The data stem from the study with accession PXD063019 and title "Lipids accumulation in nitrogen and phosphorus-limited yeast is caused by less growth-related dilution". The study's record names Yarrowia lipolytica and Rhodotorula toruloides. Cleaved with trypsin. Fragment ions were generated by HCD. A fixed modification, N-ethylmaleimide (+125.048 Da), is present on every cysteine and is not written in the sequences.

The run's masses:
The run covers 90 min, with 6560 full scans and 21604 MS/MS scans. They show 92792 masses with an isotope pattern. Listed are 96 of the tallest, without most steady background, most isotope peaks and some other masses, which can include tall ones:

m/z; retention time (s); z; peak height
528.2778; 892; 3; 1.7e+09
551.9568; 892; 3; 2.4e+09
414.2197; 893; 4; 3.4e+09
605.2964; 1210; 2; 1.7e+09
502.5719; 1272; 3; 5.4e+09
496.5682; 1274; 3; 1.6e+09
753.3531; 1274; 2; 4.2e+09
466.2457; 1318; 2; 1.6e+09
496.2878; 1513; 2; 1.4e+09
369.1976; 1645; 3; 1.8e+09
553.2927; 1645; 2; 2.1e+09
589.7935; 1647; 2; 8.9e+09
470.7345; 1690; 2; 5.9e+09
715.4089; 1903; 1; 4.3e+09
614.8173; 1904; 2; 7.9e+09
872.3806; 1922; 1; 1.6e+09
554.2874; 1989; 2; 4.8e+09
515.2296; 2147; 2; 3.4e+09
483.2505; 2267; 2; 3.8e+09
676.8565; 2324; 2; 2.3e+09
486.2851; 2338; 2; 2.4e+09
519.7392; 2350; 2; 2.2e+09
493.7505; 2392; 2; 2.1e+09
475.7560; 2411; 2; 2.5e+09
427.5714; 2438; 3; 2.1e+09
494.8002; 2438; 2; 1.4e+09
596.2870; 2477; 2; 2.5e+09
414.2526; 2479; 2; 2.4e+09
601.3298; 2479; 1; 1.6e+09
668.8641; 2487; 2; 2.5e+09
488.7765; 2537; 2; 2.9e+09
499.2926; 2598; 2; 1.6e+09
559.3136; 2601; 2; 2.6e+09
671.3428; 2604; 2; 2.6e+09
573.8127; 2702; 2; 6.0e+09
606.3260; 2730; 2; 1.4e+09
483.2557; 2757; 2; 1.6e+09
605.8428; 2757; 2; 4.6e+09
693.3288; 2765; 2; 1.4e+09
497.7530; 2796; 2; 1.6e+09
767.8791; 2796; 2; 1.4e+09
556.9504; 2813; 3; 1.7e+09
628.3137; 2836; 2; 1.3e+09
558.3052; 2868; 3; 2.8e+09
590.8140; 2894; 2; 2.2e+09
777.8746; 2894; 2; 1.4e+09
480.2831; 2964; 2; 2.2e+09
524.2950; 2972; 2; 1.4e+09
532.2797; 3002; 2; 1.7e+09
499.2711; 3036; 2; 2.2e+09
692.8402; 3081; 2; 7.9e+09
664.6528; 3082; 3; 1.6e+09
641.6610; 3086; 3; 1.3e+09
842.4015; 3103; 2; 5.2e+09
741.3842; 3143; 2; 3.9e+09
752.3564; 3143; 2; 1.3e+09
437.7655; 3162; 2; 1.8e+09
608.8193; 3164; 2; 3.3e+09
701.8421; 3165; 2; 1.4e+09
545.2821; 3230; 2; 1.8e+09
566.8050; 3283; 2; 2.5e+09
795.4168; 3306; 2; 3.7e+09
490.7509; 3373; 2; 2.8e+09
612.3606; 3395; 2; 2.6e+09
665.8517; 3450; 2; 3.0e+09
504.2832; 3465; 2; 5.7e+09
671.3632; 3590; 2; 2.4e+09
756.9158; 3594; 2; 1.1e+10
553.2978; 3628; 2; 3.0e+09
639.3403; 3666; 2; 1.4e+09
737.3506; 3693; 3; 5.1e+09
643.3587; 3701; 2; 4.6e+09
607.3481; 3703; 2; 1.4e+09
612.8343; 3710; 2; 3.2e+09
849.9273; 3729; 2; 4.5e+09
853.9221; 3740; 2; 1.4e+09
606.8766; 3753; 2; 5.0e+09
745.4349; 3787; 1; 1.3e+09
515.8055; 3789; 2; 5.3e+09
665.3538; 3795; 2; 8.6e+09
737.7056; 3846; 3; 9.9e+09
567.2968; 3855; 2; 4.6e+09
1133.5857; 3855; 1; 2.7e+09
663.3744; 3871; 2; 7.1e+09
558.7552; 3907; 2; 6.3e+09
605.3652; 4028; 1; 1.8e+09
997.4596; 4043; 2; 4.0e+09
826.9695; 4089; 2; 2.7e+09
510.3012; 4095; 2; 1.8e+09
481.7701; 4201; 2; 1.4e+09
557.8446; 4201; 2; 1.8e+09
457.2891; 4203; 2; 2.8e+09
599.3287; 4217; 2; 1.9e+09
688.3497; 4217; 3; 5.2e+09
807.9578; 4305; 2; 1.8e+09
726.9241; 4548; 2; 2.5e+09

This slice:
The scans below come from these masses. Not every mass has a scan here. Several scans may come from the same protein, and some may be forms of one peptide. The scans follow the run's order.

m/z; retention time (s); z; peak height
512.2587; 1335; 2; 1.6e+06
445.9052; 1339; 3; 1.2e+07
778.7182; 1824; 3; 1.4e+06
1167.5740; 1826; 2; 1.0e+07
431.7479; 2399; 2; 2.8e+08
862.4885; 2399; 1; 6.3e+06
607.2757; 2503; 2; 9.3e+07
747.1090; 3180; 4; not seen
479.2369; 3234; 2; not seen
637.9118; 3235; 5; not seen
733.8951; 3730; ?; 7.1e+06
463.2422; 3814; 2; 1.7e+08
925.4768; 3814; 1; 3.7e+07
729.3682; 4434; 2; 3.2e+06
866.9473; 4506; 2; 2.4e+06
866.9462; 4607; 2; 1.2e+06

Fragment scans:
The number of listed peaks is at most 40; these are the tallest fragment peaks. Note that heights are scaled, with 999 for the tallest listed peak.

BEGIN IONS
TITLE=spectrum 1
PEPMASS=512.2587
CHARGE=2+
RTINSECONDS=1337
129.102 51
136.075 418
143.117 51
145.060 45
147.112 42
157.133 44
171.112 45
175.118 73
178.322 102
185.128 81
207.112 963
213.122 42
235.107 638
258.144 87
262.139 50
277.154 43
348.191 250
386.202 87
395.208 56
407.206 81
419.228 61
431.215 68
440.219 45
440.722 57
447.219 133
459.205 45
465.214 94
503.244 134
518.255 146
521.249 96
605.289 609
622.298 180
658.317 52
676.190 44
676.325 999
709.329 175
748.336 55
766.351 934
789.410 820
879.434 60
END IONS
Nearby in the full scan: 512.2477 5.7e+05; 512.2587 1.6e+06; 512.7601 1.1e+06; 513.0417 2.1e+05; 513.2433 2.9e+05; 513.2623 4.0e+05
Best match: AYLASAGQDK
Posterior probability: 0.99
Alternatives: none found
From: Protein transporter SEC13 (FGENESH: predicted gene_9.227, A0A0K3CKP6)
Peak identities: 129.102: y1-H2O | 136.075: immonium Y | 147.112: y1 | 157.133: internal LA-CO | 185.128: internal LA | 207.112: a2 | 235.107: b2 | 262.139: y2 | 277.154: internal YL | 348.191: b3 | 386.202: y8-H2O++ | 395.208: y8++ | 419.228: b4 | 447.219: y4 | 518.255: y5 | 605.289: y6 | 658.317: y7-H2O | 676.325: y7 | 789.410: y8
Likely co-fragmented peptide: SGLGSTNTMR [z=2] - 145.060: b2 | 175.118: y1 | 258.144: b3 | 407.206: y3 | 503.244: b6 | 521.249: y4 | 622.298: y5 | 709.329: y6 | 766.351: y7 | 879.434: y8

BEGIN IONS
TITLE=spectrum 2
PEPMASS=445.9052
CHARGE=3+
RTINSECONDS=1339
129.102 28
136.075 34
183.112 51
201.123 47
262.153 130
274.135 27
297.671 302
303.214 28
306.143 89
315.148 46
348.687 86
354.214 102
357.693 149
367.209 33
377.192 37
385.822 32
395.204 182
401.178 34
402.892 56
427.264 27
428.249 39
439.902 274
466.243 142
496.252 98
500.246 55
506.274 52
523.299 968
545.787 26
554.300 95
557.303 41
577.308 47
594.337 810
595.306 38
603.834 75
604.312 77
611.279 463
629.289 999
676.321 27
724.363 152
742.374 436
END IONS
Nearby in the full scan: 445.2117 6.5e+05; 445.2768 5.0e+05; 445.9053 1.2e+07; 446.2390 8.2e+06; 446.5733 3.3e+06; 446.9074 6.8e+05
Best match: EVREDIAGYRK
Posterior probability: 0.99
Alternatives: none found
From: E2 ubiquitin-conjugating enzyme (FGENESH: predicted gene_13.37, A0A0K3CT15)
Peak identities: 129.102: y1-H2O | 136.075: immonium Y | 201.123: a2 | 262.153: y4++ | 297.671: y5++ | 303.214: y2 | 306.143: b5-H2O++ | 315.148: b5++ | 354.214: y6++ | 367.209: b3-H2O | 377.192: internal GYR | 401.178: internal RED | 402.892: y10+++ | 439.902: prec-H2O+++ | 496.252: b4-H2O | 500.246: internal VRED | 506.274: y4-NH3 | 523.299: y4 | 545.787: y9-NH3++ | 554.300: y9++ | 577.308: y5-NH3 | 594.337: y5 | 595.306: b10++ | 603.834: y10++ | 611.279: b5-H2O | 629.289: b5 | 724.363: b6-H2O | 742.374: b6

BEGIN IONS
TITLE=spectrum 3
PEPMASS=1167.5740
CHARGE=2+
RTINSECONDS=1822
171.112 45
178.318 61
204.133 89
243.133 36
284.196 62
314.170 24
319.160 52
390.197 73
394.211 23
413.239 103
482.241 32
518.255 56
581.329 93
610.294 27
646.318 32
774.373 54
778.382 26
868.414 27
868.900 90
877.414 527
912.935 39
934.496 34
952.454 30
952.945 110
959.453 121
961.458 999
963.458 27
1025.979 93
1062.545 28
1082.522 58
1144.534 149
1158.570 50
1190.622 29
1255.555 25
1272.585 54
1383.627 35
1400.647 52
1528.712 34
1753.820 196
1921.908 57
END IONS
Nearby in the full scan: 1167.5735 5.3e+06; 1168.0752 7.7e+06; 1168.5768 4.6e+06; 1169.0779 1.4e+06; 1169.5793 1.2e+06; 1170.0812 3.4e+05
Best match: VALEPAPQQQQGQGQQQQADGK
Posterior probability: 0.99
Alternatives: none found
From: Protein transporter SEC13 (FGENESH: predicted gene_9.227, A0A0K3CKP6)
Peak identities: 171.112: b2 | 204.133: y2 | 243.133: internal LE | 284.196: b3 | 314.170: internal ALE | 319.160: y3 | 390.197: y4 | 394.211: internal PAPQ | 413.239: b4 | 518.255: y5 | 581.329: b6 | 610.294: internal PQQQQ | 646.318: y6 | 774.373: y7 | 868.414: y16-H2O++ | 868.900: y16-NH3++ | 877.414: y16++ | 912.935: y17++ | 934.496: b9 | 952.454: y18-H2O++ | 952.945: y18-NH3++ | 959.453: y9 | 961.458: y18++ | 1025.979: y19++ | 1082.522: y20++ | 1144.534: y11 | 1158.570: prec-H2O++ | 1190.622: b11 | 1255.555: y12-NH3 | 1272.585: y12 | 1383.627: y13-NH3 | 1400.647: y13 | 1528.712: y14 | 1753.820: y16 | 1921.908: y18

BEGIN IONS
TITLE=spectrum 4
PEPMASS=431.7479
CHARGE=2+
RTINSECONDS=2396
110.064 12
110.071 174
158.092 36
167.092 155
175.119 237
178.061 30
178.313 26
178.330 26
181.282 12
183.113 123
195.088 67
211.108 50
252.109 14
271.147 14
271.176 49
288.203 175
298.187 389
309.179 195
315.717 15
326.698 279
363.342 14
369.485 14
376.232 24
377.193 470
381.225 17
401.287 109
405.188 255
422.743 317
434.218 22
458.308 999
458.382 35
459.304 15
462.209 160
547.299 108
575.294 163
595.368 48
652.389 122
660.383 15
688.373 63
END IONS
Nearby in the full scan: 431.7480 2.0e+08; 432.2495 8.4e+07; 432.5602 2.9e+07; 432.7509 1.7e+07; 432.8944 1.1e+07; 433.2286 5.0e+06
Best match: (pyro)-QVGHGILR
Posterior probability: 0.99
Alternatives: none found
From: BY PROTMAP: gi|647401991|emb|CDR48298.1| RHTO0S17e00672g1_1 [Rhodosporidium toruloides] (FGENESH: predicted gene_13.122, A0A0K3CT76)
Peak identities: 110.071: immonium H | 158.092: y1-NH3 | 167.092: internal GH-CO | 175.119: y1 | 183.113: a2 | 195.088: internal GH | 211.108: b2 | 252.109: internal GHG | 271.176: y2-NH3 | 288.203: y2 | 298.187: y5++ | 326.698: y6++ | 376.232: y7++ | 377.193: a4 | 401.287: y3 | 405.188: b4 | 422.743: prec-H2O++ | 434.218: a5 | 458.308: y4 | 462.209: b5 | 547.299: a6 | 575.294: b6 | 595.368: y5 | 652.389: y6 | 660.383: a7 | 688.373: b7

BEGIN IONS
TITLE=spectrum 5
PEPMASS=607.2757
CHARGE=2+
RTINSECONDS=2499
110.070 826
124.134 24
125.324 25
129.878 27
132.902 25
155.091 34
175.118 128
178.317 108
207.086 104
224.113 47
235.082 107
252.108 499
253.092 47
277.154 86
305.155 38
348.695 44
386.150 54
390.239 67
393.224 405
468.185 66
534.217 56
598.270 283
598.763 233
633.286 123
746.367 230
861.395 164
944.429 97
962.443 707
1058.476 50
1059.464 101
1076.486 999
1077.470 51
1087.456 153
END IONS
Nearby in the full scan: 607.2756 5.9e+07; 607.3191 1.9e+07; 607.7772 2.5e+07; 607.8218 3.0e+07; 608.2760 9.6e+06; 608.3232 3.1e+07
Best match: HNTDLVMCR
Posterior probability: 0.99
Alternatives: none found
From: BY PROTMAP: gi|472583619|gb|EMS21252.1| pre-mRNA-splicing factor ini1 [Rhodosporidium toruloides NP11] gi|647396979|emb|CDR39746.1| RHTO0S04e08570g1_1 [Rhodosporidium toruloides] (FGENESH: predicted gene_1.344, A0A0K3C6J3)
Peak identities: 110.070: immonium H | 175.118: y1 | 224.113: a2 | 235.082: b2-NH3 | 252.108: b2 | 386.150: y2-NH3 | 468.185: b4 | 534.217: y3 | 598.270: prec-H2O++ | 598.763: prec-NH3++ | 633.286: y4 | 746.367: y5 | 861.395: y6 | 944.429: y7-H2O | 962.443: y7 | 1058.476: y8-H2O | 1059.464: y8-NH3 | 1076.486: y8

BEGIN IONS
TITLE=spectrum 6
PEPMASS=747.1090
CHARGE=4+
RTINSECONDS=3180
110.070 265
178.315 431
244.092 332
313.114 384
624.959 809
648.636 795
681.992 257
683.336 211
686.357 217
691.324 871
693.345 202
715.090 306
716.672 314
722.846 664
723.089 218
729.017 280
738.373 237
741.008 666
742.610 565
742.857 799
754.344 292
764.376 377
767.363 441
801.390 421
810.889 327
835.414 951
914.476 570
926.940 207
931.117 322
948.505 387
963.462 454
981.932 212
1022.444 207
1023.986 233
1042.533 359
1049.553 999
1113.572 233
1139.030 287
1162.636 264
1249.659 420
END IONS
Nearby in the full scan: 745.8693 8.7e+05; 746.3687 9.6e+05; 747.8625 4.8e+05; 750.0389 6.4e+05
Best match: PPTSVQVETGHQDMIHDAQLDYYGRK
Posterior probability: 0.99
Alternatives: none found
From: Protein transporter SEC13 (FGENESH: predicted gene_9.227, A0A0K3CKP6)
Peak identities: 110.070: immonium H | 244.092: internal QD | 624.959: b17+++ | 648.636: b18+++ | 683.336: y11++ | 686.357: y5 | 691.324: b19+++ | 716.672: y18+++ | 722.846: y25++++ | 729.017: b20+++ | 742.610: prec-H2O++++ | 742.857: prec-NH3++++ | 754.344: b14++ | 767.363: b21+++ | 801.390: y6 | 810.889: b15++ | 914.476: y7 | 926.940: y15++ | 931.117: y24+++ | 963.462: y25+++ | 1023.986: y17++ | 1042.533: y8 | 1113.572: y9 | 1139.030: y19++

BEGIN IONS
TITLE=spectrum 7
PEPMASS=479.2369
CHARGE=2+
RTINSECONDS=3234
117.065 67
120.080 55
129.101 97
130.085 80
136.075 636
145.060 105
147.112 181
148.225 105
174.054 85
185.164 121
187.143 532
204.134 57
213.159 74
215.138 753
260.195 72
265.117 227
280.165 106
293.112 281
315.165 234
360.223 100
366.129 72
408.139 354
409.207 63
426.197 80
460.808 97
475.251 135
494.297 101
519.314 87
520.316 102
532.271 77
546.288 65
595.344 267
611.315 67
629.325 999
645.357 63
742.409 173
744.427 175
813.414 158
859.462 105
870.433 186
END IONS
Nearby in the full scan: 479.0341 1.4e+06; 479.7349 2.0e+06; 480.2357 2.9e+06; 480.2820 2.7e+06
Best match: SGW(diox)TSFLK
Posterior probability: 0.90
Alternatives: none found
From: BY PROTMAP: gi|647401991|emb|CDR48298.1| RHTO0S17e00672g1_1 [Rhodosporidium toruloides] (FGENESH: predicted gene_13.122, A0A0K3CT76)
Peak identities: 117.065: a2 | 120.080: immonium F | 129.101: y1-H2O | 130.085: y1-NH3 | 145.060: b2 | 147.112: y1 | 260.195: y2 | 494.297: y4 | 595.344: y5 | 813.414: y6 | 870.433: y7

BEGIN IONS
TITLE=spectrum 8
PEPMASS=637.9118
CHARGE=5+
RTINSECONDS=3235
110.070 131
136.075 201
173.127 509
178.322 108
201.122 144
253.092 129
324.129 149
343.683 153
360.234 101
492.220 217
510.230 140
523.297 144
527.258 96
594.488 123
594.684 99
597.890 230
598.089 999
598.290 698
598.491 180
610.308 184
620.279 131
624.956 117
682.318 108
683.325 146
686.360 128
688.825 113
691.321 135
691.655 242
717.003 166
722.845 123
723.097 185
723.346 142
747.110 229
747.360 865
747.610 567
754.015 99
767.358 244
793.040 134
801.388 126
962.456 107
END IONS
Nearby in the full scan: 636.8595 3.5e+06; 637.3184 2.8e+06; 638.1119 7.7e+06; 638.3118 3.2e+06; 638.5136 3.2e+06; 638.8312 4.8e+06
Compared with scan 6, this peptide measures about 200.12 Da heavier. Recurring here: that scan's y5, y6 and y11++. Moved by the same mass, divided by the ion's charge: scan 6's b17+++ to 691.655 (b19+++ here).
Best match: TVPPTSVQVETGHQDMIHDAQLDYYGRK
Posterior probability: 0.90
Alternatives: none found
From: Protein transporter SEC13 (FGENESH: predicted gene_9.227, A0A0K3CKP6)
Peak identities: 110.070: immonium H | 136.075: immonium Y | 173.127: a2 | 201.122: b2 | 324.129: internal HDA | 343.683: y5++ | 360.234: y3 | 523.297: y4 | 597.890: y26^5 | 683.325: y11++ | 686.360: y5 | 691.655: b19+++ | 801.388: y6

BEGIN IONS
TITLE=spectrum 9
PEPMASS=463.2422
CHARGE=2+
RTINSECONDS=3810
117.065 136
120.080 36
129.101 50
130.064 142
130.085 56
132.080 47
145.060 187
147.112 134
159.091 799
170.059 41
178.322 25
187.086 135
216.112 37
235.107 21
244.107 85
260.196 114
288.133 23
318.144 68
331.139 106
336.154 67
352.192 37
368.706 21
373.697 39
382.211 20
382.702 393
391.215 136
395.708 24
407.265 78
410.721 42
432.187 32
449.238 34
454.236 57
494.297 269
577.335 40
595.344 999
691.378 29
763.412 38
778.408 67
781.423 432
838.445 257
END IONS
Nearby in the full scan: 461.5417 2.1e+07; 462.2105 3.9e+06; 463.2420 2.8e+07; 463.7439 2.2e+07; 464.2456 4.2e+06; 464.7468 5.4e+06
Against scan 7, this peptide measures about 31.99 Da lighter. Shared peaks include that scan's b2, y1, y2, y4 and y5. Shifted by that mass: that scan's y6 to 781.423, y7 to 838.445.
Best match: SGWTSFLK
Posterior probability: 0.99
Alternatives: none found
From: BY PROTMAP: gi|647401991|emb|CDR48298.1| RHTO0S17e00672g1_1 [Rhodosporidium toruloides] (FGENESH: predicted gene_13.122, A0A0K3CT76)
Peak identities: 117.065: a2 | 120.080: immonium F | 129.101: y1-H2O | 130.085: y1-NH3 | 145.060: b2 | 147.112: y1 | 159.091: immonium W | 216.112: internal GW-CO | 235.107: internal SF | 244.107: internal GW | 260.196: y2 | 288.133: internal WT | 318.144: internal TSF-H2O | 331.139: b3 | 336.154: internal TSF | 382.211: y6-H2O++ | 382.702: y6-NH3++ | 391.215: y6++ | 407.265: y3 | 410.721: y7-H2O++ | 432.187: b4 | 449.238: internal TSFL | 454.236: prec-H2O++ | 494.297: y4 | 577.335: y5-H2O | 595.344: y5 | 763.412: y6-H2O | 781.423: y6 | 838.445: y7

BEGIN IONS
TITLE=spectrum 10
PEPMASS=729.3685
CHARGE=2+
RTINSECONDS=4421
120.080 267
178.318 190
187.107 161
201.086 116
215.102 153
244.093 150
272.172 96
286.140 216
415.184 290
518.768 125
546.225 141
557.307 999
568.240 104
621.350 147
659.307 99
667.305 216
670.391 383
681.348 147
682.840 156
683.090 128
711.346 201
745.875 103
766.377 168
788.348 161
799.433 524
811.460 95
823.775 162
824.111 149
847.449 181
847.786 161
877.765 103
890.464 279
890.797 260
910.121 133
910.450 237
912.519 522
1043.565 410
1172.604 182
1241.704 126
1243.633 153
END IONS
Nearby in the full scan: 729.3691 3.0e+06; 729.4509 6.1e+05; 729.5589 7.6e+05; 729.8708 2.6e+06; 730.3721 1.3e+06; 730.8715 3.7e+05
Best match: DVAEMLEIPSTPR
Posterior probability: 0.99
Alternatives: none found
From: BY PROTMAP: gi|342319468|gb|EGU11416.1| Anaphase promoting complex subunit 1 [Rhodotorula glutinis ATCC 204091] (FGENESH: predicted gene_13.71, A0A0K3CPK3)
Peak identities: 187.107: a2 | 201.086: internal AE | 215.102: b2 | 272.172: y2 | 286.140: b3 | 415.184: b4 | 546.225: b5 | 557.307: y5 | 659.307: b6 | 670.391: y6 | 788.348: b7 | 799.433: y7 | 912.519: y8 | 1043.565: y9 | 1172.604: y10 | 1243.633: y11

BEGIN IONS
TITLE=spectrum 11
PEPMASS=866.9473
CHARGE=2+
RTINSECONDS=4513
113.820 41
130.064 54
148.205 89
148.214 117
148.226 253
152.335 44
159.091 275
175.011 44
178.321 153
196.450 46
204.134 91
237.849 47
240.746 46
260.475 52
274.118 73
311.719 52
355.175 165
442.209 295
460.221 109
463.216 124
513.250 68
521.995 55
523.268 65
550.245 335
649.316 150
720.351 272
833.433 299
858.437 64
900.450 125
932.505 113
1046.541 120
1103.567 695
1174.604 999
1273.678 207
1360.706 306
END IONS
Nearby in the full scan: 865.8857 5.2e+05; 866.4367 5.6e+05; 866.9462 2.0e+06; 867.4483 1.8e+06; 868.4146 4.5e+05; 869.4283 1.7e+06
Best match: VSWSVAGNVLAVSSGDGK
Posterior probability: 0.99
Alternatives: none found
From: Protein transporter SEC13 (FGENESH: predicted gene_9.227, A0A0K3CKP6)
Peak identities: 159.091: immonium W | 204.134: y2 | 274.118: internal SW | 355.175: b3-H2O | 442.209: b4-H2O | 460.221: b4 | 463.216: y5 | 550.245: y6 | 649.316: y7 | 720.351: y8 | 833.433: y9 | 858.437: prec-NH3++ | 900.450: b9 | 932.505: y10 | 1046.541: y11 | 1103.567: y12 | 1174.604: y13 | 1273.678: y14 | 1360.706: y15

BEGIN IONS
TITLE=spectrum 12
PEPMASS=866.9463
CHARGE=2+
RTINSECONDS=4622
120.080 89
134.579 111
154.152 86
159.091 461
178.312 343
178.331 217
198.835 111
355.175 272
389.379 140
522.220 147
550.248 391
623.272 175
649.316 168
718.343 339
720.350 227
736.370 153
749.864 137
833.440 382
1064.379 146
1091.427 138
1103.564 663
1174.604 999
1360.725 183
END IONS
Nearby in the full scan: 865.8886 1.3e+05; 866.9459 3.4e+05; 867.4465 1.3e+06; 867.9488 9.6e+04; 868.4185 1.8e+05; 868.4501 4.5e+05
The same precursor as scan 11, but 2 min later. Recurring here: scan 11's y6, y7, y8, y9, y12, y13 and y15.
Best match: VSWSVAGNVLAVSSGDGK
Posterior probability: 0.90
Alternatives: none found
From: Protein transporter SEC13 (FGENESH: predicted gene_9.227, A0A0K3CKP6)
Peak identities: 159.091: immonium W | 355.175: b3-H2O | 550.248: y6 | 649.316: y7 | 720.350: y8 | 833.440: y9 | 1103.564: y12 | 1174.604: y13 | 1360.725: y15

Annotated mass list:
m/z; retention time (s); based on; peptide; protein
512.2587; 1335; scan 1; AYLASAGQDK; Protein transporter SEC13 (A0A0K3CKP6)
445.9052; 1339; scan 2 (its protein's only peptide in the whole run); EVREDIAGYRK; E2 ubiquitin-conjugating enzyme (A0A0K3CT15) (rests on one peptide)
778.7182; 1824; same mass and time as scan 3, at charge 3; VALEPAPQQQQGQGQQQQADGK; Protein transporter SEC13 (A0A0K3CKP6)
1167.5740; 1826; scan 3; VALEPAPQQQQGQGQQQQADGK; Protein transporter SEC13 (A0A0K3CKP6)
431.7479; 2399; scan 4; (pyro)-QVGHGILR; BY PROTMAP: gi|647401991|emb|CDR48298.1| RHTO0S17e00672g1_1 [Rhodosporidium toruloides] (A0A0K3CT76)
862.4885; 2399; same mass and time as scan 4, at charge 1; (pyro)-QVGHGILR; BY PROTMAP: gi|647401991|emb|CDR48298.1| RHTO0S17e00672g1_1 [Rhodosporidium toruloides] (A0A0K3CT76)
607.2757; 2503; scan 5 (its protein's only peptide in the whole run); HNTDLVMCR; BY PROTMAP: gi|472583619|gb|EMS21252.1| pre-mRNA-splicing factor ini1 [Rhodosporidium toruloides NP11] gi|647396979|emb|CDR39746.1| RHTO0S04e08570g1_1 [Rhodosporidium toruloides] (A0A0K3C6J3) (rests on one peptide)
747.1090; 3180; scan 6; PPTSVQVETGHQDMIHDAQLDYYGRK; Protein transporter SEC13 (A0A0K3CKP6)
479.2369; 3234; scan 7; SGW(diox)TSFLK; BY PROTMAP: gi|647401991|emb|CDR48298.1| RHTO0S17e00672g1_1 [Rhodosporidium toruloides] (A0A0K3CT76)
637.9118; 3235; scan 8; TVPPTSVQVETGHQDMIHDAQLDYYGRK; Protein transporter SEC13 (A0A0K3CKP6)
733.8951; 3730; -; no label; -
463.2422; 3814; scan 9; SGWTSFLK; BY PROTMAP: gi|647401991|emb|CDR48298.1| RHTO0S17e00672g1_1 [Rhodosporidium toruloides] (A0A0K3CT76)
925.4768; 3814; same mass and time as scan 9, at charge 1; SGWTSFLK; BY PROTMAP: gi|647401991|emb|CDR48298.1| RHTO0S17e00672g1_1 [Rhodosporidium toruloides] (A0A0K3CT76)
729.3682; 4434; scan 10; DVAEMLEIPSTPR; BY PROTMAP: gi|342319468|gb|EGU11416.1| Anaphase promoting complex subunit 1 [Rhodotorula glutinis ATCC 204091] (A0A0K3CPK3)
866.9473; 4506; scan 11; VSWSVAGNVLAVSSGDGK; Protein transporter SEC13 (A0A0K3CKP6)
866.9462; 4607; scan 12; VSWSVAGNVLAVSSGDGK; Protein transporter SEC13 (A0A0K3CKP6)

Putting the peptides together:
- Scans 1, 3, 6, 8, 11 and 12: 5 peptides of Protein transporter SEC13 (FGENESH: predicted gene_9.227, A0A0K3CKP6). These scans cover residues 2-29, 244-253, 270-291 and 299-316 of its 336 residues.
- Scans 4, 7 and 9: 2 peptides of BY PROTMAP: gi|647401991|emb|CDR48298.1| RHTO0S17e00672g1_1 [Rhodosporidium toruloides] (FGENESH: predicted gene_13.122, A0A0K3CT76). These scans cover residues 14-21 and 164-171 of its 378 residues.